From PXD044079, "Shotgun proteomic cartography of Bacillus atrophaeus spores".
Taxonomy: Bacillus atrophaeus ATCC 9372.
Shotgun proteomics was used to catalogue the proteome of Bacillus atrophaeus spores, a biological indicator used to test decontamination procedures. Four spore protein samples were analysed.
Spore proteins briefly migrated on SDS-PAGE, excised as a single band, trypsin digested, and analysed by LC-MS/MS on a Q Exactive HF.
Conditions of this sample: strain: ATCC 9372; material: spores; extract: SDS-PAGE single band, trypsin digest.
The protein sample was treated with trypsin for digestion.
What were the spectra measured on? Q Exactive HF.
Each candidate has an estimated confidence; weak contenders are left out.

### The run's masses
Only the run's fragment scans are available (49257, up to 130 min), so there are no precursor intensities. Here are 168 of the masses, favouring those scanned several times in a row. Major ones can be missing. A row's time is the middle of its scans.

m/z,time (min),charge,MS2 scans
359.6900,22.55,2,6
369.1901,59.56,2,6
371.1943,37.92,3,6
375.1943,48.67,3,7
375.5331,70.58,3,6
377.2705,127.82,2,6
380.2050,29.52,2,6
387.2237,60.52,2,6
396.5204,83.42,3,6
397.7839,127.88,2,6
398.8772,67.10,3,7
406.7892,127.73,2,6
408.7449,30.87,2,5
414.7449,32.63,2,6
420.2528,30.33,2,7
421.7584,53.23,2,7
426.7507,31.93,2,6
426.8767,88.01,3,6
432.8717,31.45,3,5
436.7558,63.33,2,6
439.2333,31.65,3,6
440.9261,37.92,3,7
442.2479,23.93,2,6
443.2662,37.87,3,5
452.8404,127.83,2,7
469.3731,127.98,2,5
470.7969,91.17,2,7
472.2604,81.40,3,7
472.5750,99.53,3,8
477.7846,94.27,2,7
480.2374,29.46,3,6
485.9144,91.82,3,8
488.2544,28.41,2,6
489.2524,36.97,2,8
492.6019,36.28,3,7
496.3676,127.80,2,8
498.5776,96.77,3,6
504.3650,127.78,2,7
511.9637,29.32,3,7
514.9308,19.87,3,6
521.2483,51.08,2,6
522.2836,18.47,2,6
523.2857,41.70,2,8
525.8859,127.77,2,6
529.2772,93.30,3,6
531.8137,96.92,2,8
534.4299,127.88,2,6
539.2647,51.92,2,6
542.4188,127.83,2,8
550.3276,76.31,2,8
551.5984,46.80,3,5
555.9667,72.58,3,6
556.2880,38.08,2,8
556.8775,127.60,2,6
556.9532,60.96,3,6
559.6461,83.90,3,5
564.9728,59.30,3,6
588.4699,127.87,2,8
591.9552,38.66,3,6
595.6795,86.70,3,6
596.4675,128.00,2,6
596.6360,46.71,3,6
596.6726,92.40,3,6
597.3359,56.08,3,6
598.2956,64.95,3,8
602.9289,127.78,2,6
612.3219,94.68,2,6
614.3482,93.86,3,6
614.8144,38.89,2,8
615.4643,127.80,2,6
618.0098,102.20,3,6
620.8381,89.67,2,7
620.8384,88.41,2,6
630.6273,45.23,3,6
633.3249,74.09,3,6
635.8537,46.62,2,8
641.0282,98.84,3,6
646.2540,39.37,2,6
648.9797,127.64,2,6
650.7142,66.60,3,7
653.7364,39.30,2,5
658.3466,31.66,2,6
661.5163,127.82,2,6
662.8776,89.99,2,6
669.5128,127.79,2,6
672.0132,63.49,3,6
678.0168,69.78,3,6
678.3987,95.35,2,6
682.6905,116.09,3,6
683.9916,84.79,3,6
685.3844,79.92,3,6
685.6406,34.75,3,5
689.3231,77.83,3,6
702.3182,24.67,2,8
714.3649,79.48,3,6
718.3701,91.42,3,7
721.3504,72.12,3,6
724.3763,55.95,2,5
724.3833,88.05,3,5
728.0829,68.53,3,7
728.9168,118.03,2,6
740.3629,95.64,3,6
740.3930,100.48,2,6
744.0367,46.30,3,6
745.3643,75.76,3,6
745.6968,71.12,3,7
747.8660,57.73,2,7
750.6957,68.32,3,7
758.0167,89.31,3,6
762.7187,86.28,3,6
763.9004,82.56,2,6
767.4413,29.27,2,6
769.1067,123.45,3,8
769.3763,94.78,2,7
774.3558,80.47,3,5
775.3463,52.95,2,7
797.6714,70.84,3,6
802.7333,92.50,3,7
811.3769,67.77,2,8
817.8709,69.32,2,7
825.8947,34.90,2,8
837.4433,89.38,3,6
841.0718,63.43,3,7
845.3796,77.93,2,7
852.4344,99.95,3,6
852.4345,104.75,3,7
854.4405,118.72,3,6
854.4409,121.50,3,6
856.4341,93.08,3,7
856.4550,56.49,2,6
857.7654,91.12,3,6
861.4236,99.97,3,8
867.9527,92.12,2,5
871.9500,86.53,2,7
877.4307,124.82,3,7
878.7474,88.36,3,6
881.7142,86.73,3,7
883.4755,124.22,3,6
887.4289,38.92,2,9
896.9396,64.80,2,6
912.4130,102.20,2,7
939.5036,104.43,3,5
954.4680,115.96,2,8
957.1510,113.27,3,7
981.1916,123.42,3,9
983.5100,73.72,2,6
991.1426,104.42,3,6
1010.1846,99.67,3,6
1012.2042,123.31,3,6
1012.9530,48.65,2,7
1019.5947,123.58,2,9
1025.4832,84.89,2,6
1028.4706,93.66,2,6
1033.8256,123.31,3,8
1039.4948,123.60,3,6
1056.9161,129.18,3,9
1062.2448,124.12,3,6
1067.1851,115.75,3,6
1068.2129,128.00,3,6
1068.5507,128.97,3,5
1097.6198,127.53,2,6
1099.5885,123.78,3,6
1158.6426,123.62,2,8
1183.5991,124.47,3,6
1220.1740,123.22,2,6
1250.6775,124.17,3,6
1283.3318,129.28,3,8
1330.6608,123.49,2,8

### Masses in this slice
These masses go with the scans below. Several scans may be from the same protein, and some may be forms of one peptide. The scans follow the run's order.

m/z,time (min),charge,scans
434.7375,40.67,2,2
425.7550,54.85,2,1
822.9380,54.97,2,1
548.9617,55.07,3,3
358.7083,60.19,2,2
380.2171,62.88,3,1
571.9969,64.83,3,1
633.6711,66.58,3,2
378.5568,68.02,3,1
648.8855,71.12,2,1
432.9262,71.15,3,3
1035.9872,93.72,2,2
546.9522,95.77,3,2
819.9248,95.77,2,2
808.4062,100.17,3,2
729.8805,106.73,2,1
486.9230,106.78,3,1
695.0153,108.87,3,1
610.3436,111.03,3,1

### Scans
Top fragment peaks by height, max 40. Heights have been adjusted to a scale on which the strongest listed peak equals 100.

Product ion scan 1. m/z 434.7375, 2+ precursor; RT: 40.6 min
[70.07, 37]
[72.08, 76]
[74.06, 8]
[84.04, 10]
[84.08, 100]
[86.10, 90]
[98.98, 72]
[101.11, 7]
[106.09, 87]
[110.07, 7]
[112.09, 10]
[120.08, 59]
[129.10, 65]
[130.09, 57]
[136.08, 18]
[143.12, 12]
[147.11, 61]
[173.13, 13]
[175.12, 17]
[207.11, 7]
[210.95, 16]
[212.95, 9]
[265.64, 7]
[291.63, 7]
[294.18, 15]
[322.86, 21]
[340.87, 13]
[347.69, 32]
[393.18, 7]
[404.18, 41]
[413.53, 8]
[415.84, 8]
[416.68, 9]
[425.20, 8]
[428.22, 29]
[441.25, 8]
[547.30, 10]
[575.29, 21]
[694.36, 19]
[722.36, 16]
Likeliest peptide: VGRDFFK, probability 0.95
Fragment matches:
[70.07, 37] <?>
[72.08, 76] <V immonium>
[74.06, 8] <?>
[84.04, 10] <?>
[84.08, 100] <K-NH3 immonium>
[86.10, 90] <?>
[98.98, 72] <?>
[101.11, 7] <K immonium>
[106.09, 87] <?>
[110.07, 7] <?>
[112.09, 10] <R-NH3 immonium>
[120.08, 59] <F immonium>
[129.10, 65] <a2+>
[130.09, 57] <y1-NH3+>
[136.08, 18] <?>
[143.12, 12] <?>
[147.11, 61] <y1+>
[173.13, 13] <?>
[175.12, 17] <?>
[207.11, 7] <?>
[210.95, 16] <?>
[212.95, 9] <?>
[265.64, 7] <?>
[291.63, 7] <?>
[294.18, 15] <y2+>
[322.86, 21] <?>
[340.87, 13] <?>
[347.69, 32] <y5-H2O++>
[393.18, 7] <?>
[404.18, 41] <?>
[413.53, 8] <?>
[415.84, 8] <?>
[416.68, 9] <?>
[425.20, 8] <?>
[428.22, 29] <b4+>
[441.25, 8] <y3+>
[547.30, 10] <a5+>
[575.29, 21] <b5+>
[694.36, 19] <y5-H2O+>
[722.36, 16] <b6+>

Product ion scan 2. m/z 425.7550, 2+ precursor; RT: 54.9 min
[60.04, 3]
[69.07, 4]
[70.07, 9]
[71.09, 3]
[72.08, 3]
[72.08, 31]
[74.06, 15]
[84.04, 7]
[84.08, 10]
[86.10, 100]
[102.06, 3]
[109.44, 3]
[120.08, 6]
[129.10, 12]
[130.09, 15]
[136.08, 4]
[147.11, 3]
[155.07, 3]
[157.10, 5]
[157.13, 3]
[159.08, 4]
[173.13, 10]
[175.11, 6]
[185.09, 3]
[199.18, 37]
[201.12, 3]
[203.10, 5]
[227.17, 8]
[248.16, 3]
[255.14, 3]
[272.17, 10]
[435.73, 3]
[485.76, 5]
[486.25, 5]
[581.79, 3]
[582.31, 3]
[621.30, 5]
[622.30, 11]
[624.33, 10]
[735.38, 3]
Likeliest peptide: IIAGFTTK, probability 0.30
Fragment matches:
[60.04, 3] <?>
[69.07, 4] <?>
[70.07, 9] <?>
[71.09, 3] <?>
[72.08, 3] <?>
[72.08, 31] <?>
[74.06, 15] <T immonium>
[84.04, 7] <?>
[84.08, 10] <K-NH3 immonium>
[86.10, 100] <L/I immonium>
[102.06, 3] <?>
[109.44, 3] <?>
[120.08, 6] <F immonium>
[129.10, 12] <y1-H2O+>
[130.09, 15] <y1-NH3+>
[136.08, 4] <?>
[147.11, 3] <y1+>
[155.07, 3] <?>
[157.10, 5] <?>
[157.13, 3] <?>
[159.08, 4] <?>
[173.13, 10] <?>
[175.11, 6] <internal-TT-CO>
[185.09, 3] <internal-TT-H2O>
[199.18, 37] <a2+>
[201.12, 3] <?>
[203.10, 5] <internal-TT>
[227.17, 8] <b2+>
[248.16, 3] <y2+>
[255.14, 3] <?>
[272.17, 10] <?>
[435.73, 3] <?>
[485.76, 5] <?>
[486.25, 5] <?>
[581.79, 3] <?>
[582.31, 3] <?>
[621.30, 5] <?>
[622.30, 11] <?>
[624.33, 10] <y6+>
[735.38, 3] <?>

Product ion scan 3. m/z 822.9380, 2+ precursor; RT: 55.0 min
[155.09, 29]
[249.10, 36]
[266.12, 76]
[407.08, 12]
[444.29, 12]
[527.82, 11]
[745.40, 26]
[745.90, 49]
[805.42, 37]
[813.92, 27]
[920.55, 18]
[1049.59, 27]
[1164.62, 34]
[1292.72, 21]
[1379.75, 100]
Likeliest peptide: HQSKDEYTVIVIGR, probability 0.90
Fragment matches:
[155.09, 29] <?>
[249.10, 36] <b2-NH3+>
[266.12, 76] <b2+>
[407.08, 12] <?>
[444.29, 12] <y4+>
[527.82, 11] <?>
[745.40, 26] <y13-H2O++>
[745.90, 49] <y13-NH3++>
[805.42, 37] <?>
[813.92, 27] <p-H2O++>
[920.55, 18] <y8+>
[1049.59, 27] <y9+>
[1164.62, 34] <y10+>
[1292.72, 21] <y11+>
[1379.75, 100] <y12+>

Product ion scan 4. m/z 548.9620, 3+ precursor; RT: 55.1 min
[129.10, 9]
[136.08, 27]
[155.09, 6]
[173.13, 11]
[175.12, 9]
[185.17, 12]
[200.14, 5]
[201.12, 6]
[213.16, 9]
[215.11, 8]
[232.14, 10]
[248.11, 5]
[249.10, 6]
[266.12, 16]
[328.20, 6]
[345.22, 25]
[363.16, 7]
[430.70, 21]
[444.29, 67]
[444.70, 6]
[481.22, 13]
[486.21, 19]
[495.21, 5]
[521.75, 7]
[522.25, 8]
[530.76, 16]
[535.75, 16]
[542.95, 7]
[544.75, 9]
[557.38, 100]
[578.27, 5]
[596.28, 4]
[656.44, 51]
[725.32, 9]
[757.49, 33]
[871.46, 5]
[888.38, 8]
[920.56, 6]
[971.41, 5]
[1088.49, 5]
Same neutral mass as scan 3, at another charge and at about the same time. The peaks in common include that scan's b2+, y4+ and y8+.
Likeliest peptide: HQSKDEYTVIVIGR, probability 0.99
Fragment matches:
[129.10, 9] <?>
[136.08, 27] <Y immonium>
[155.09, 6] <?>
[173.13, 11] <internal-TV-CO>
[175.12, 9] <y1+>
[185.17, 12] <internal-VI-CO>
[200.14, 5] <?>
[201.12, 6] <internal-TV>
[213.16, 9] <internal-VI>
[215.11, 8] <y2-NH3+>
[232.14, 10] <y2+>
[248.11, 5] <b2-H2O+>
[249.10, 6] <b2-NH3+>
[266.12, 16] <b2+>
[328.20, 6] <y3-NH3+>
[345.22, 25] <y3+>
[363.16, 7] <b6++>
[430.70, 21] <?>
[444.29, 67] <y4+>
[444.70, 6] <b7++>
[481.22, 13] <?>
[486.21, 19] <b8-H2O++>
[495.21, 5] <b8++>
[521.75, 7] <?>
[522.25, 8] <?>
[530.76, 16] <?>
[535.75, 16] <b9-H2O++>
[542.95, 7] <p-H2O+++>
[544.75, 9] <b9++>
[557.38, 100] <y5+>
[578.27, 5] <b5-H2O+>
[596.28, 4] <b5+>
[656.44, 51] <y6+>
[725.32, 9] <b6+>
[757.49, 33] <y7+>
[871.46, 5] <?>
[888.38, 8] <b7+>
[920.56, 6] <y8+>
[971.41, 5] <b8-H2O+>
[1088.49, 5] <b9+>

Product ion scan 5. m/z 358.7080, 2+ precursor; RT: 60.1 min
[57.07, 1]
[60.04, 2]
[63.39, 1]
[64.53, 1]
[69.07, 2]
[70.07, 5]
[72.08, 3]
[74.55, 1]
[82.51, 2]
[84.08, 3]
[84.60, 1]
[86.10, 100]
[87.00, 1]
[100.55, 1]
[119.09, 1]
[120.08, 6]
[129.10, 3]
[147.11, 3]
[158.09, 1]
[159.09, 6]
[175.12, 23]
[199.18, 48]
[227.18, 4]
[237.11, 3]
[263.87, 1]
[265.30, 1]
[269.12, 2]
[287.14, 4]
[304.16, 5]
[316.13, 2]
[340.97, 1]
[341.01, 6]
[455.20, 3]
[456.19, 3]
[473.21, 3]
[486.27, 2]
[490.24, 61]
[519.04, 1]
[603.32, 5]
Likeliest peptide: unidentified

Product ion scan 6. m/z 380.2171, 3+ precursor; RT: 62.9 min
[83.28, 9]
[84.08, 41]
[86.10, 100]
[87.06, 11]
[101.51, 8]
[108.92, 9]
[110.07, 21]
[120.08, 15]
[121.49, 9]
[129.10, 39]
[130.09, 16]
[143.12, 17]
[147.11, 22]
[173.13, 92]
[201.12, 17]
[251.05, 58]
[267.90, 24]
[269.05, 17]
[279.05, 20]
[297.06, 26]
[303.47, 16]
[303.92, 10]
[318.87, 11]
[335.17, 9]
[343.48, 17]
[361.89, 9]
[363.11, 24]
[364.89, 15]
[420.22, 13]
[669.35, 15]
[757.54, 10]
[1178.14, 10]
Likeliest peptide: SLVGIAHAGWK, probability 0.90
Fragment matches:
[83.28, 9] <?>
[84.08, 41] <K-NH3 immonium>
[86.10, 100] <L/I immonium>
[87.06, 11] <?>
[101.51, 8] <?>
[108.92, 9] <?>
[110.07, 21] <H immonium>
[120.08, 15] <?>
[121.49, 9] <?>
[129.10, 39] <y1-H2O+>
[130.09, 16] <y1-NH3+>
[143.12, 17] <?>
[147.11, 22] <y1+>
[173.13, 92] <a2+>
[201.12, 17] <b2+>
[251.05, 58] <?>
[267.90, 24] <?>
[269.05, 17] <?>
[279.05, 20] <?>
[297.06, 26] <?>
[303.47, 16] <?>
[303.92, 10] <?>
[318.87, 11] <?>
[335.17, 9] <y6++>
[343.48, 17] <?>
[361.89, 9] <?>
[363.11, 24] <?>
[364.89, 15] <?>
[420.22, 13] <y8++>
[669.35, 15] <y6+>
[757.54, 10] <?>
[1178.14, 10] <?>

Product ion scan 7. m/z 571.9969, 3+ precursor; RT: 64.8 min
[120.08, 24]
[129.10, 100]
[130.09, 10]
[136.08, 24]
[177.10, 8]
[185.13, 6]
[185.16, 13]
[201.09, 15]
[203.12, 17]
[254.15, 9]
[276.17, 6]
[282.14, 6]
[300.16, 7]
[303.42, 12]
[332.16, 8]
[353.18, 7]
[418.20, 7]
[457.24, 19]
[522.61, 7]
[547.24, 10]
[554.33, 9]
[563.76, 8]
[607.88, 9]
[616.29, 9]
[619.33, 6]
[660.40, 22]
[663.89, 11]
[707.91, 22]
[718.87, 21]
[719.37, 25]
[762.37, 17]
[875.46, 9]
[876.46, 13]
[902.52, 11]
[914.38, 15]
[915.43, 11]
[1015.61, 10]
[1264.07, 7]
Likeliest peptide: EGIAEAKLEITNGLKK, probability 0.90
Fragment matches:
[120.08, 24] <?>
[129.10, 100] <y1-H2O+>
[130.09, 10] <y1-NH3+>
[136.08, 24] <?>
[177.10, 8] <?>
[185.13, 6] <?>
[185.16, 13] <?>
[201.09, 15] <?>
[203.12, 17] <?>
[254.15, 9] <?>
[276.17, 6] <?>
[282.14, 6] <b3-H2O+>
[300.16, 7] <b3+>
[303.42, 12] <?>
[332.16, 8] <?>
[353.18, 7] <b4-H2O+>
[418.20, 7] <?>
[457.24, 19] <?>
[522.61, 7] <?>
[547.24, 10] <?>
[554.33, 9] <?>
[563.76, 8] <?>
[607.88, 9] <y11++>
[616.29, 9] <?>
[619.33, 6] <?>
[660.40, 22] <y6+>
[663.89, 11] <y12-NH3++>
[707.91, 22] <y13++>
[718.87, 21] <?>
[719.37, 25] <?>
[762.37, 17] <?>
[875.46, 9] <?>
[876.46, 13] <?>
[902.52, 11] <y8+>
[914.38, 15] <?>
[915.43, 11] <?>
[1015.61, 10] <y9+>
[1264.07, 7] <?>

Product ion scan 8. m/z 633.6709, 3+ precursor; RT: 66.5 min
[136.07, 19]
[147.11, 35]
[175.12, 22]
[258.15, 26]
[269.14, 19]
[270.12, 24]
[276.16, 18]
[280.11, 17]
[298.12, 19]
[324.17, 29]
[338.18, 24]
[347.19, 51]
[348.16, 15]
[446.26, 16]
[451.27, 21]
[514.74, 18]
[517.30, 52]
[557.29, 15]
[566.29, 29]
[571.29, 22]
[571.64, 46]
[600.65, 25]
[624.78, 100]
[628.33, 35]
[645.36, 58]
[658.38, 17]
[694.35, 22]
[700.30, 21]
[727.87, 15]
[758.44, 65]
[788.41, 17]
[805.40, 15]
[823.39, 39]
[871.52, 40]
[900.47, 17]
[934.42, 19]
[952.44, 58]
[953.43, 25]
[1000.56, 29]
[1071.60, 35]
Likeliest peptide: VSHFNDKAELLQAVAEK, probability 0.99
Fragment matches:
[136.07, 19] <?>
[147.11, 35] <y1+>
[175.12, 22] <?>
[258.15, 26] <y2-H2O+>
[269.14, 19] <?>
[270.12, 24] <?>
[276.16, 18] <y2+>
[280.11, 17] <?>
[298.12, 19] <?>
[324.17, 29] <b3+>
[338.18, 24] <?>
[347.19, 51] <y3+>
[348.16, 15] <?>
[446.26, 16] <y4+>
[451.27, 21] <?>
[514.74, 18] <b9++>
[517.30, 52] <y5+>
[557.29, 15] <?>
[566.29, 29] <?>
[571.29, 22] <b10++>
[571.64, 46] <y15+++>
[600.65, 25] <y16+++>
[624.78, 100] <?>
[628.33, 35] <y6-NH3+>
[645.36, 58] <y6+>
[658.38, 17] <?>
[694.35, 22] <?>
[700.30, 21] <b6+>
[727.87, 15] <?>
[758.44, 65] <y7+>
[788.41, 17] <y14++>
[805.40, 15] <?>
[823.39, 39] <?>
[871.52, 40] <y8+>
[900.47, 17] <y16++>
[934.42, 19] <?>
[952.44, 58] <?>
[953.43, 25] <?>
[1000.56, 29] <y9+>
[1071.60, 35] <y10+>
Probable second peptide in the scan: QWEEQDIYR/2 at m/z 633.79, with y1+ 175.12, y2+ 338.18, y3+ 451.27, y4+ 566.29, y5+ 694.35, y6+ 823.39

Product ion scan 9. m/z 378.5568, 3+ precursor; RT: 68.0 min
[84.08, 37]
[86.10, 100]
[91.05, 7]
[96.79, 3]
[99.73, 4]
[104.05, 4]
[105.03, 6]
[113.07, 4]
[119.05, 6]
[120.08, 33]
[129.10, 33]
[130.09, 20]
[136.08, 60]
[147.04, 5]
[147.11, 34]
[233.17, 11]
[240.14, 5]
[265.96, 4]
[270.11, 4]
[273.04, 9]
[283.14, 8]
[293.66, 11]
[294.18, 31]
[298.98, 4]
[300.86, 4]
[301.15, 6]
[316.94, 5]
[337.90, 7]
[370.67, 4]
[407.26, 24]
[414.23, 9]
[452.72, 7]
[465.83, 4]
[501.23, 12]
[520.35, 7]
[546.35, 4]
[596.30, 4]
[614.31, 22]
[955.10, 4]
Likeliest peptide: AEKGDLILFK, probability 0.99
Fragment matches:
[84.08, 37] <K-NH3 immonium>
[86.10, 100] <L/I immonium>
[91.05, 7] <?>
[96.79, 3] <?>
[99.73, 4] <?>
[104.05, 4] <?>
[105.03, 6] <?>
[113.07, 4] <?>
[119.05, 6] <?>
[120.08, 33] <F immonium>
[129.10, 33] <y1-H2O+>
[130.09, 20] <y1-NH3+>
[136.08, 60] <?>
[147.04, 5] <?>
[147.11, 34] <y1+>
[233.17, 11] <?>
[240.14, 5] <?>
[265.96, 4] <?>
[270.11, 4] <?>
[273.04, 9] <?>
[283.14, 8] <?>
[293.66, 11] <?>
[294.18, 31] <y2+>
[298.98, 4] <?>
[300.86, 4] <?>
[301.15, 6] <internal-KGD>
[316.94, 5] <?>
[337.90, 7] <?>
[370.67, 4] <?>
[407.26, 24] <y3+>
[414.23, 9] <internal-KGDL>
[452.72, 7] <?>
[465.83, 4] <?>
[501.23, 12] <b5+>
[520.35, 7] <y4+>
[546.35, 4] <?>
[596.30, 4] <b6-H2O+>
[614.31, 22] <b6+>
[955.10, 4] <?>

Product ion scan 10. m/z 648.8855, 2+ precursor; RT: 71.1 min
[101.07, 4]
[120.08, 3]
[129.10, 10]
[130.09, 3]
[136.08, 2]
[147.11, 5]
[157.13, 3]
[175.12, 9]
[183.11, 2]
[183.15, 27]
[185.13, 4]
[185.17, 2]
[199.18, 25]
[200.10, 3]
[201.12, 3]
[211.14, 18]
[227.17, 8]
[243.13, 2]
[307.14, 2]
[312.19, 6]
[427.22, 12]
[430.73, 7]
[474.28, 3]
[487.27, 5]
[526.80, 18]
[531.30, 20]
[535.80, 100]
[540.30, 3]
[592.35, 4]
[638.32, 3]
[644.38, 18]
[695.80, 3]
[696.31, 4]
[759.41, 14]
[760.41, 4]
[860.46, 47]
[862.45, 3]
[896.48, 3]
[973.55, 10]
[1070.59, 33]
Likeliest peptide: LLPLTDLGGGGKR, probability 0.99
Fragment matches:
[101.07, 4] <?>
[120.08, 3] <?>
[129.10, 10] <?>
[130.09, 3] <?>
[136.08, 2] <?>
[147.11, 5] <?>
[157.13, 3] <?>
[175.12, 9] <y1+>
[183.11, 2] <?>
[183.15, 27] <internal-LP-CO>
[185.13, 4] <?>
[185.17, 2] <?>
[199.18, 25] <a2+>
[200.10, 3] <?>
[201.12, 3] <?>
[211.14, 18] <internal-LP>
[227.17, 8] <b2+>
[243.13, 2] <?>
[307.14, 2] <?>
[312.19, 6] <internal-PLT>
[427.22, 12] <internal-PLTD>
[430.73, 7] <y9++>
[474.28, 3] <y5+>
[487.27, 5] <y10++>
[526.80, 18] <y11-H2O++>
[531.30, 20] <y6+>
[535.80, 100] <y11++>
[540.30, 3] <internal-PLTDL>
[592.35, 4] <y12++>
[638.32, 3] <?>
[644.38, 18] <y7+>
[695.80, 3] <?>
[696.31, 4] <?>
[759.41, 14] <y8+>
[760.41, 4] <?>
[860.46, 47] <y9+>
[862.45, 3] <?>
[896.48, 3] <?>
[973.55, 10] <y10+>
[1070.59, 33] <y11+>

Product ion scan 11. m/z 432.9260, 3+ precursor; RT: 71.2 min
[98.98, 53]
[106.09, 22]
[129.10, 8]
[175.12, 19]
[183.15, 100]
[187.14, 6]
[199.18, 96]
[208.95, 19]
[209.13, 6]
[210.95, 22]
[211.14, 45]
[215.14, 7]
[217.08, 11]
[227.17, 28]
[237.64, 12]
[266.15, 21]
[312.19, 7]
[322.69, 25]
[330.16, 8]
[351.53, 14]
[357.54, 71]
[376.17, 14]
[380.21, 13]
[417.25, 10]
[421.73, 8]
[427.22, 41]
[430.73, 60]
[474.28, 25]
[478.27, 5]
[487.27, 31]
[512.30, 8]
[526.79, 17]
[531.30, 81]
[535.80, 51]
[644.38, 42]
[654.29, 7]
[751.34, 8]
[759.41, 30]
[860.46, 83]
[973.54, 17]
Same neutral mass as scan 10, at another charge and at about the same time. Recurring here: scan 10's y6+, y7+, y8+, y9+, y9++, y10+, y10++ and y11++.
Likeliest peptide: LLPLTDLGGGGKR, probability 0.99
Fragment matches:
[98.98, 53] <?>
[106.09, 22] <?>
[129.10, 8] <?>
[175.12, 19] <y1+>
[183.15, 100] <internal-LP-CO>
[187.14, 6] <internal-LT-CO>
[199.18, 96] <a2+>
[208.95, 19] <?>
[209.13, 6] <y4++>
[210.95, 22] <?>
[211.14, 45] <internal-LP>
[215.14, 7] <internal-LT>
[217.08, 11] <internal-TD>
[227.17, 28] <b2+>
[237.64, 12] <y5++>
[266.15, 21] <y6++>
[312.19, 7] <internal-PLT>
[322.69, 25] <y7++>
[330.16, 8] <internal-LTD>
[351.53, 14] <?>
[357.54, 71] <y11+++>
[376.17, 14] <?>
[380.21, 13] <y8++>
[417.25, 10] <y4+>
[421.73, 8] <y9-H2O++>
[427.22, 41] <internal-PLTD>
[430.73, 60] <y9++>
[474.28, 25] <y5+>
[478.27, 5] <y10-H2O++>
[487.27, 31] <y10++>
[512.30, 8] <?>
[526.79, 17] <y11-H2O++>
[531.30, 81] <y6+>
[535.80, 51] <y11++>
[644.38, 42] <y7+>
[654.29, 7] <?>
[751.34, 8] <?>
[759.41, 30] <y8+>
[860.46, 83] <y9+>
[973.54, 17] <y10+>

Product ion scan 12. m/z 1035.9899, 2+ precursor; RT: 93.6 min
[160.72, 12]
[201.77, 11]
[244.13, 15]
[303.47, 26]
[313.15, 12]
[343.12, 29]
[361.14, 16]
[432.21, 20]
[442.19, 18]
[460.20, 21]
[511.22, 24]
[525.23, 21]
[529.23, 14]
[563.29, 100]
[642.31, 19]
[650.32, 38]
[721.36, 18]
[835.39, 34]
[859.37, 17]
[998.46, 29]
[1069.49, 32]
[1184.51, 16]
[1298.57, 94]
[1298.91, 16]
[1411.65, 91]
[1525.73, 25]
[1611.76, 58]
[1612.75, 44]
Likeliest peptide: SESGVSIINDAYNASPTSMK, probability 0.99
Fragment matches:
[160.72, 12] <?>
[201.77, 11] <?>
[244.13, 15] <internal-SGV>
[303.47, 26] <?>
[313.15, 12] <?>
[343.12, 29] <b4-H2O+>
[361.14, 16] <b4+>
[432.21, 20] <?>
[442.19, 18] <b5-H2O+>
[460.20, 21] <b5+>
[511.22, 24] <?>
[525.23, 21] <?>
[529.23, 14] <b6-H2O+>
[563.29, 100] <y5+>
[642.31, 19] <b7-H2O+>
[650.32, 38] <y6+>
[721.36, 18] <y7+>
[835.39, 34] <y8+>
[859.37, 17] <?>
[998.46, 29] <y9+>
[1069.49, 32] <y10+>
[1184.51, 16] <y11+>
[1298.57, 94] <y12+>
[1298.91, 16] <?>
[1411.65, 91] <y13+>
[1525.73, 25] <?>
[1611.76, 58] <y15+>
[1612.75, 44] <?>

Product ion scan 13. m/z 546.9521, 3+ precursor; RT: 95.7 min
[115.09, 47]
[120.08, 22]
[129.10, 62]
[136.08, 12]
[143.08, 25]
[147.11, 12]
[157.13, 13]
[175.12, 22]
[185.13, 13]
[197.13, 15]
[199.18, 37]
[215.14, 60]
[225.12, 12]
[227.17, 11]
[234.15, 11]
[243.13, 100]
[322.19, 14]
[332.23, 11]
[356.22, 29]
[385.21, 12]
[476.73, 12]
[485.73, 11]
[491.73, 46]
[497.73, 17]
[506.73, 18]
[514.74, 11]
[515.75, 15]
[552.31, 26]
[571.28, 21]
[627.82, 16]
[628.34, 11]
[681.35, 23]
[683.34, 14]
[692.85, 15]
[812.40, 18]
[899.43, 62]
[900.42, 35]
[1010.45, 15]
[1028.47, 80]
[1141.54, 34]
Likeliest peptide: AAIELIESMEGYGKK, probability 0.99
Fragment matches:
[115.09, 47] <a2+>
[120.08, 22] <?>
[129.10, 62] <y1-H2O+>
[136.08, 12] <Y immonium>
[143.08, 25] <b2+>
[147.11, 12] <y1+>
[157.13, 13] <internal-AI-CO>
[175.12, 22] <?>
[185.13, 13] <internal-AI>
[197.13, 15] <?>
[199.18, 37] <internal-LI-CO>
[215.14, 60] <internal-IE-CO>
[225.12, 12] <internal-IE-H2O>
[227.17, 11] <internal-LI>
[234.15, 11] <?>
[243.13, 100] <internal-IE>
[322.19, 14] <?>
[332.23, 11] <y3+>
[356.22, 29] <internal-IEL>
[385.21, 12] <b4+>
[476.73, 12] <?>
[485.73, 11] <?>
[491.73, 46] <?>
[497.73, 17] <?>
[506.73, 18] <?>
[514.74, 11] <y9++>
[515.75, 15] <?>
[552.31, 26] <y5+>
[571.28, 21] <y10++>
[627.82, 16] <y11++>
[628.34, 11] <?>
[681.35, 23] <y6+>
[683.34, 14] <y12-H2O++>
[692.85, 15] <?>
[812.40, 18] <y7+>
[899.43, 62] <y8+>
[900.42, 35] <?>
[1010.45, 15] <y9-H2O+>
[1028.47, 80] <y9+>
[1141.54, 34] <y10+>

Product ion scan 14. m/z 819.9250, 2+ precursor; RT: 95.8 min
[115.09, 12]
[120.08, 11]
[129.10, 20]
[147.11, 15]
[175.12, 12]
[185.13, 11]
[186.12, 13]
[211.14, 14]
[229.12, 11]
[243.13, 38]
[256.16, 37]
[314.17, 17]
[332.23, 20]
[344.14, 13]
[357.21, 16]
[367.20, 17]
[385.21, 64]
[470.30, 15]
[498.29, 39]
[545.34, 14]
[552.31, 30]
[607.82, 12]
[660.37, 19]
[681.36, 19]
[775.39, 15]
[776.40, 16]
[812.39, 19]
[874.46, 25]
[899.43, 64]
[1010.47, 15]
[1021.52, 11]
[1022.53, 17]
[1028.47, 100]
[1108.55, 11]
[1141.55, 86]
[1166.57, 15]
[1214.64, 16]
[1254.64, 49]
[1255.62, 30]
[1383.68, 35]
The same neutral mass as scan 13, in a different charge state and at about the same time. Shared peaks include that scan's y1+, y3+, y5+, y6+, y7+, y8+, y9+ and y10+.
Likeliest peptide: AAIELIESMEGYGKK, probability 0.99
Fragment matches:
[115.09, 12] <a2+>
[120.08, 11] <?>
[129.10, 20] <y1-H2O+>
[147.11, 15] <y1+>
[175.12, 12] <?>
[185.13, 11] <internal-AI>
[186.12, 13] <internal-GK>
[211.14, 14] <?>
[229.12, 11] <?>
[243.13, 38] <internal-IE>
[256.16, 37] <b3+>
[314.17, 17] <internal-AIE>
[332.23, 20] <y3+>
[344.14, 13] <?>
[357.21, 16] <a4+>
[367.20, 17] <b4-H2O+>
[385.21, 64] <b4+>
[470.30, 15] <a5+>
[498.29, 39] <b5+>
[545.34, 14] <?>
[552.31, 30] <y5+>
[607.82, 12] <?>
[660.37, 19] <?>
[681.36, 19] <y6+>
[775.39, 15] <?>
[776.40, 16] <?>
[812.39, 19] <y7+>
[874.46, 25] <?>
[899.43, 64] <y8+>
[1010.47, 15] <?>
[1021.52, 11] <?>
[1022.53, 17] <?>
[1028.47, 100] <y9+>
[1108.55, 11] <?>
[1141.55, 86] <y10+>
[1166.57, 15] <?>
[1214.64, 16] <?>
[1254.64, 49] <y11+>
[1255.62, 30] <?>
[1383.68, 35] <y12+>

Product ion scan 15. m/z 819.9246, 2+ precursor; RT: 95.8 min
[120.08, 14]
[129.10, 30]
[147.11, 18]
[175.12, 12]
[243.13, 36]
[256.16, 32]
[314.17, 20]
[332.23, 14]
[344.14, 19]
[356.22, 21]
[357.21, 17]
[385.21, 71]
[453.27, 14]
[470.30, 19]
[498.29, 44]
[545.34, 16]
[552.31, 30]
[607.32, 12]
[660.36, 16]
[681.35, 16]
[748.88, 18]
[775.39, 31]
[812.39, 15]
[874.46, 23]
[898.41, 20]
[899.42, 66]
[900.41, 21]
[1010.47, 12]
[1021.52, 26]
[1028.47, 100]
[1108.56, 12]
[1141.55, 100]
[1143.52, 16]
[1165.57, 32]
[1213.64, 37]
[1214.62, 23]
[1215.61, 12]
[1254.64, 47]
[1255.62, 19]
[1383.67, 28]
The same neutral mass as scan 13, at another charge and at about the same time. The peaks in common include scan 13's y1+, y3+, y5+, y6+, y7+, y8+, y9+ and y10+.
Likeliest peptide: AAIELIESMEGYGKK, probability 0.99
Fragment matches:
[120.08, 14] <?>
[129.10, 30] <y1-H2O+>
[147.11, 18] <y1+>
[175.12, 12] <?>
[243.13, 36] <internal-IE>
[256.16, 32] <b3+>
[314.17, 20] <internal-AIE>
[332.23, 14] <y3+>
[344.14, 19] <?>
[356.22, 21] <internal-IEL>
[357.21, 17] <a4+>
[385.21, 71] <b4+>
[453.27, 14] <?>
[470.30, 19] <a5+>
[498.29, 44] <b5+>
[545.34, 16] <?>
[552.31, 30] <y5+>
[607.32, 12] <?>
[660.36, 16] <?>
[681.35, 16] <y6+>
[748.88, 18] <y13++>
[775.39, 31] <y14-H2O++>
[812.39, 15] <y7+>
[874.46, 23] <?>
[898.41, 20] <?>
[899.42, 66] <y8+>
[900.41, 21] <?>
[1010.47, 12] <y9-H2O+>
[1021.52, 26] <?>
[1028.47, 100] <y9+>
[1108.56, 12] <?>
[1141.55, 100] <y10+>
[1143.52, 16] <?>
[1165.57, 32] <?>
[1213.64, 37] <?>
[1214.62, 23] <?>
[1215.61, 12] <?>
[1254.64, 47] <y11+>
[1255.62, 19] <?>
[1383.67, 28] <y12+>

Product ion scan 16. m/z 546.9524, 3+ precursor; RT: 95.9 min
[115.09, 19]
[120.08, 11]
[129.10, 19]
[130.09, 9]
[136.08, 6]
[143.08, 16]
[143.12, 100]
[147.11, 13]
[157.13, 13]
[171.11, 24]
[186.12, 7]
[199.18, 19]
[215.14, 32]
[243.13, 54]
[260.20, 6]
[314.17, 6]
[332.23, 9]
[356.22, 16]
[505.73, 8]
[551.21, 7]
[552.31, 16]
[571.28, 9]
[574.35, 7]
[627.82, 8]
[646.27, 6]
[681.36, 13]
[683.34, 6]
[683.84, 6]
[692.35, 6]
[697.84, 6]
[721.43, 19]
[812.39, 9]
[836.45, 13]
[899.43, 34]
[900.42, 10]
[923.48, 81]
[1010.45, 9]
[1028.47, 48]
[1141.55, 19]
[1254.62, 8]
Same neutral mass as scan 14, at another charge and at about the same time. The peaks in common include that scan's y1+, y3+, y5+, y6+, y7+, y8+, y9+ and y10+.
Likeliest peptide: AAIELIESMEGYGKK, probability 0.99
Fragment matches:
[115.09, 19] <a2+>
[120.08, 11] <?>
[129.10, 19] <y1-H2O+>
[130.09, 9] <y1-NH3+>
[136.08, 6] <Y immonium>
[143.08, 16] <b2+>
[143.12, 100] <?>
[147.11, 13] <y1+>
[157.13, 13] <?>
[171.11, 24] <?>
[186.12, 7] <?>
[199.18, 19] <?>
[215.14, 32] <?>
[243.13, 54] <?>
[260.20, 6] <?>
[314.17, 6] <internal-AIE>
[332.23, 9] <y3+>
[356.22, 16] <internal-IEL>
[505.73, 8] <y9-H2O++>
[551.21, 7] <?>
[552.31, 16] <y5+>
[571.28, 9] <y10++>
[574.35, 7] <?>
[627.82, 8] <y11++>
[646.27, 6] <?>
[681.36, 13] <y6+>
[683.34, 6] <y12-H2O++>
[683.84, 6] <y12-NH3++>
[692.35, 6] <y12++>
[697.84, 6] <?>
[721.43, 19] <?>
[812.39, 9] <y7+>
[836.45, 13] <?>
[899.43, 34] <y8+>
[900.42, 10] <?>
[923.48, 81] <?>
[1010.45, 9] <y9-H2O+>
[1028.47, 48] <y9+>
[1141.55, 19] <y10+>
[1254.62, 8] <?>

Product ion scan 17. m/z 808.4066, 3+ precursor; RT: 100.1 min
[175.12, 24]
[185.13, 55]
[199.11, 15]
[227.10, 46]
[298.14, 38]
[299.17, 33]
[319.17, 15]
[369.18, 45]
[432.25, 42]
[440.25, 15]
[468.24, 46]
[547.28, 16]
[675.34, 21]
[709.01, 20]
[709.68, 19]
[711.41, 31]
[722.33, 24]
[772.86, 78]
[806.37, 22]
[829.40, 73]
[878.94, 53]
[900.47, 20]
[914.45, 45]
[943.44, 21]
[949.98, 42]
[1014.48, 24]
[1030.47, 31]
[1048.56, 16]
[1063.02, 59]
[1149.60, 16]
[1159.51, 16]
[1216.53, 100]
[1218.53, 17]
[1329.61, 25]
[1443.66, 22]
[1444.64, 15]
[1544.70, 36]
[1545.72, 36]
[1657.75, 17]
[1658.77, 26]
Likeliest peptide: LANPEAAVITNIGESHMQDLGSR, probability 0.99
Fragment matches:
[175.12, 24] <y1+>
[185.13, 55] <b2+>
[199.11, 15] <internal-PE-CO>
[227.10, 46] <internal-PE>
[298.14, 38] <internal-PEA>
[299.17, 33] <b3+>
[319.17, 15] <y3+>
[369.18, 45] <internal-PEAA>
[432.25, 42] <y4+>
[440.25, 15] <?>
[468.24, 46] <internal-PEAAV>
[547.28, 16] <y5+>
[675.34, 21] <y6+>
[709.01, 20] <y20+++>
[709.68, 19] <?>
[711.41, 31] <?>
[722.33, 24] <y13++>
[772.86, 78] <y14++>
[806.37, 22] <y7+>
[829.40, 73] <y15++>
[878.94, 53] <y16++>
[900.47, 20] <?>
[914.45, 45] <y17++>
[943.44, 21] <y8+>
[949.98, 42] <y18++>
[1014.48, 24] <?>
[1030.47, 31] <y9+>
[1048.56, 16] <?>
[1063.02, 59] <y20++>
[1149.60, 16] <?>
[1159.51, 16] <y10+>
[1216.53, 100] <y11+>
[1218.53, 17] <?>
[1329.61, 25] <y12+>
[1443.66, 22] <y13+>
[1444.64, 15] <?>
[1544.70, 36] <y14+>
[1545.72, 36] <?>
[1657.75, 17] <?>
[1658.77, 26] <?>

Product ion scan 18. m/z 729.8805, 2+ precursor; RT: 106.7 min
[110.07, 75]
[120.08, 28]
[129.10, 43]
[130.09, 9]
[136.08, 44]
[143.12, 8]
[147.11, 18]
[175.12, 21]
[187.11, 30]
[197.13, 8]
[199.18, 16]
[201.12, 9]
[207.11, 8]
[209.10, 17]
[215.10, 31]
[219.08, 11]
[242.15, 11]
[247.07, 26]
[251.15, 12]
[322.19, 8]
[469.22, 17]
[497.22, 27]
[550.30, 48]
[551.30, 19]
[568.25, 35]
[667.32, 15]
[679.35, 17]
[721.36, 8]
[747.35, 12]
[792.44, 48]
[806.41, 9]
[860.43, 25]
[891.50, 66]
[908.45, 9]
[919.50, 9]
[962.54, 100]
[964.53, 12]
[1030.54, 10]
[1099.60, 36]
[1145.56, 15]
Likeliest peptide: DMLHAVLQTQFR, probability 0.99
Fragment matches:
[110.07, 75] <H immonium>
[120.08, 28] <F immonium>
[129.10, 43] <?>
[130.09, 9] <?>
[136.08, 44] <?>
[143.12, 8] <?>
[147.11, 18] <?>
[175.12, 21] <y1+>
[187.11, 30] <?>
[197.13, 8] <?>
[199.18, 16] <?>
[201.12, 9] <?>
[207.11, 8] <?>
[209.10, 17] <internal-HA>
[215.10, 31] <?>
[219.08, 11] <a2+>
[242.15, 11] <internal-LQ>
[247.07, 26] <b2+>
[251.15, 12] <internal-LH>
[322.19, 8] <y2+>
[469.22, 17] <a4+>
[497.22, 27] <b4+>
[550.30, 48] <y9++>
[551.30, 19] <y4+>
[568.25, 35] <b5+>
[667.32, 15] <b6+>
[679.35, 17] <y5+>
[721.36, 8] <p-NH3++>
[747.35, 12] <?>
[792.44, 48] <y6+>
[806.41, 9] <?>
[860.43, 25] <?>
[891.50, 66] <y7+>
[908.45, 9] <b8+>
[919.50, 9] <?>
[962.54, 100] <y8+>
[964.53, 12] <?>
[1030.54, 10] <?>
[1099.60, 36] <y9+>
[1145.56, 15] <?>

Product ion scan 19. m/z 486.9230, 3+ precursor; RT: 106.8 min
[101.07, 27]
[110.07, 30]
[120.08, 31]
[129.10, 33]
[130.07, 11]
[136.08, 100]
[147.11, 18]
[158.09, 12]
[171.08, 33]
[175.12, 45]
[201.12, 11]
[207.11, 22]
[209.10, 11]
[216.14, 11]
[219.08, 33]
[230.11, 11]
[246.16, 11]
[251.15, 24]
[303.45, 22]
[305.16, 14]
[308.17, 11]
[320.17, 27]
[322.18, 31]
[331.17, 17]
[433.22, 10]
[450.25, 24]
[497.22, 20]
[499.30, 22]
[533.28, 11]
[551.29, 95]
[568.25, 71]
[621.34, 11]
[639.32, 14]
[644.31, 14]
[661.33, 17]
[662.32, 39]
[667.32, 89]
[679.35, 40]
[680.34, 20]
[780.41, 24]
Same neutral mass as scan 18, in a different charge state and at about the same time. The peaks in common include that scan's b4+, b5+, b6+, y1+, y2+, y4+ and y5+.
Likeliest peptide: DMLHAVLQTQFR, probability 0.99
Fragment matches:
[101.07, 27] <Q immonium>
[110.07, 30] <H immonium>
[120.08, 31] <F immonium>
[129.10, 33] <?>
[130.07, 11] <?>
[136.08, 100] <?>
[147.11, 18] <?>
[158.09, 12] <y1-NH3+>
[171.08, 33] <?>
[175.12, 45] <y1+>
[201.12, 11] <?>
[207.11, 22] <?>
[209.10, 11] <internal-HA>
[216.14, 11] <?>
[219.08, 33] <a2+>
[230.11, 11] <internal-QT>
[246.16, 11] <?>
[251.15, 24] <internal-LH>
[303.45, 22] <?>
[305.16, 14] <y2-NH3+>
[308.17, 11] <internal-HAV>
[320.17, 27] <?>
[322.18, 31] <y2+>
[331.17, 17] <y5-H2O++>
[433.22, 10] <y3-NH3+>
[450.25, 24] <y3+>
[497.22, 20] <b4+>
[499.30, 22] <?>
[533.28, 11] <y4-H2O+>
[551.29, 95] <y4+>
[568.25, 71] <b5+>
[621.34, 11] <?>
[639.32, 14] <a6+>
[644.31, 14] <?>
[661.33, 17] <y5-H2O+>
[662.32, 39] <y5-NH3+>
[667.32, 89] <b6+>
[679.35, 40] <y5+>
[680.34, 20] <?>
[780.41, 24] <b7+>

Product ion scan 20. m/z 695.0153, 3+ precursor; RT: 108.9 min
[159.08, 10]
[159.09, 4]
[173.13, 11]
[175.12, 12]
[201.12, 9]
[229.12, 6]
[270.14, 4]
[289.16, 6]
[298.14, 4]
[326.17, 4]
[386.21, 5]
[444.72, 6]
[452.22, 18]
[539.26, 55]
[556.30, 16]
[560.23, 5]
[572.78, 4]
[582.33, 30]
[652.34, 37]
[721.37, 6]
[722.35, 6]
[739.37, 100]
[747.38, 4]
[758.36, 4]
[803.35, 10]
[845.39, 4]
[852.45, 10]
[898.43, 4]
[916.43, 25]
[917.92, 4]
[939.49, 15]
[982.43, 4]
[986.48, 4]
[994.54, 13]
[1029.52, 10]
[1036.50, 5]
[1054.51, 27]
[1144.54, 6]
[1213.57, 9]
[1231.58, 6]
Likeliest peptide: SATDNAKDLIDSLSLSYNR, probability 0.99
Fragment matches:
[159.08, 10] <b2+>
[159.09, 4] <?>
[173.13, 11] <internal-SL-CO>
[175.12, 12] <y1+>
[201.12, 9] <internal-SL>
[229.12, 6] <internal-DL>
[270.14, 4] <?>
[289.16, 6] <y2+>
[298.14, 4] <?>
[326.17, 4] <?>
[386.21, 5] <?>
[444.72, 6] <?>
[452.22, 18] <y3+>
[539.26, 55] <y4+>
[556.30, 16] <?>
[560.23, 5] <b6+>
[572.78, 4] <b11++>
[582.33, 30] <?>
[652.34, 37] <y5+>
[721.37, 6] <y6-H2O+>
[722.35, 6] <y6-NH3+>
[739.37, 100] <y6+>
[747.38, 4] <?>
[758.36, 4] <?>
[803.35, 10] <b8+>
[845.39, 4] <?>
[852.45, 10] <y7+>
[898.43, 4] <b9-H2O+>
[916.43, 25] <b9+>
[917.92, 4] <?>
[939.49, 15] <y8+>
[982.43, 4] <?>
[986.48, 4] <?>
[994.54, 13] <?>
[1029.52, 10] <b10+>
[1036.50, 5] <y9-H2O+>
[1054.51, 27] <y9+>
[1144.54, 6] <b11+>
[1213.57, 9] <b12-H2O+>
[1231.58, 6] <b12+>

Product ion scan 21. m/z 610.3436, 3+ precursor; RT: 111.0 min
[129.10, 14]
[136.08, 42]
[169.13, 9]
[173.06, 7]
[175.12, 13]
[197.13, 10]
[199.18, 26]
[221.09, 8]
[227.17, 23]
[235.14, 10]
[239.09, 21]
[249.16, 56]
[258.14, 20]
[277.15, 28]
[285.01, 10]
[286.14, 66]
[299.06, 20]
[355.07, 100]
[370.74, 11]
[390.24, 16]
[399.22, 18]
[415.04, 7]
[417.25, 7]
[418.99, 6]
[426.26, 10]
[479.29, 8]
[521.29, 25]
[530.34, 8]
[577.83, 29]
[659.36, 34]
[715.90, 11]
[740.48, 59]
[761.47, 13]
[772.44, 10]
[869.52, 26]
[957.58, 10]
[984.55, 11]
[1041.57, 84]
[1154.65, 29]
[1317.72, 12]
Likeliest peptide: DGILIYIGDEPLLNKR, probability 0.99
Fragment matches:
[129.10, 14] <?>
[136.08, 42] <Y immonium>
[169.13, 9] <?>
[173.06, 7] <b2+>
[175.12, 13] <y1+>
[197.13, 10] <?>
[199.18, 26] <internal-IL-CO>
[221.09, 8] <?>
[227.17, 23] <internal-IL>
[235.14, 10] <?>
[239.09, 21] <?>
[249.16, 56] <internal-IY-CO>
[258.14, 20] <a3+>
[277.15, 28] <internal-IY>
[285.01, 10] <?>
[286.14, 66] <b3+>
[299.06, 20] <?>
[355.07, 100] <?>
[370.74, 11] <y6++>
[390.24, 16] <internal-LIY>
[399.22, 18] <b4+>
[415.04, 7] <?>
[417.25, 7] <y3+>
[418.99, 6] <?>
[426.26, 10] <y7-H2O++>
[479.29, 8] <?>
[521.29, 25] <y9++>
[530.34, 8] <y4+>
[577.83, 29] <y10++>
[659.36, 34] <y11++>
[715.90, 11] <y12++>
[740.48, 59] <y6+>
[761.47, 13] <?>
[772.44, 10] <y13++>
[869.52, 26] <y7+>
[957.58, 10] <?>
[984.55, 11] <y8+>
[1041.57, 84] <y9+>
[1154.65, 29] <y10+>
[1317.72, 12] <y11+>

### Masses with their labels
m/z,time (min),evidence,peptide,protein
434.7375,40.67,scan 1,VGRDFFK,atpG
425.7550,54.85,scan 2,IIAGFTTK (only a guess),"Purine nucleoside phosphorylase (A0ABN3Z8Z6), if the peptide is right"
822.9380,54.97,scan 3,HQSKDEYTVIVIGR,atpG
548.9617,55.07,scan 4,HQSKDEYTVIVIGR,atpG
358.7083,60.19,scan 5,unknown,-
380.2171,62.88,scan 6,SLVGIAHAGWK,Purine nucleoside phosphorylase (A0ABN3Z8Z6)
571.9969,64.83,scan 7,EGIAEAKLEITNGLKK,murF
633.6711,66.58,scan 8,VSHFNDKAELLQAVAEK,murF
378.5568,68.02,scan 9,AEKGDLILFK,murF
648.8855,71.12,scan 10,LLPLTDLGGGGKR,atpG
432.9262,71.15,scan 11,LLPLTDLGGGGKR,atpG
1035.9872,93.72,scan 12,SESGVSIINDAYNASPTSMK,murF
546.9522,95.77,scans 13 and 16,AAIELIESMEGYGKK,murF
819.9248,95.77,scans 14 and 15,AAIELIESMEGYGKK,murF
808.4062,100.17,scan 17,LANPEAAVITNIGESHMQDLGSR,murF
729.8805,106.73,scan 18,DMLHAVLQTQFR,murF
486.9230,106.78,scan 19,DMLHAVLQTQFR,murF
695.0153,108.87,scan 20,SATDNAKDLIDSLSLSYNR,atpG
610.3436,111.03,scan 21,DGILIYIGDEPLLNKR,murF

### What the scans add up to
- Scans 1, 3, 4, 10, 11 and 20: 4 peptides of ATP synthase gamma chain (atpG, A0ABN3ZGM3). These scans cover residues 107-127, 188-200 and 247-265 of its 286 residues.
- Scans 7, 8, 9, 12, 13, 14, 15, 16, 17, 18, 19 and 21: 8 peptides of UDP-N-acetylmuramoyl-tripeptide--D-alanyl-D-alanine ligase (murF, A0ABM5M5L4). These scans cover residues 122-133, 179-233, 322-356 and 412-438 of its 455 residues.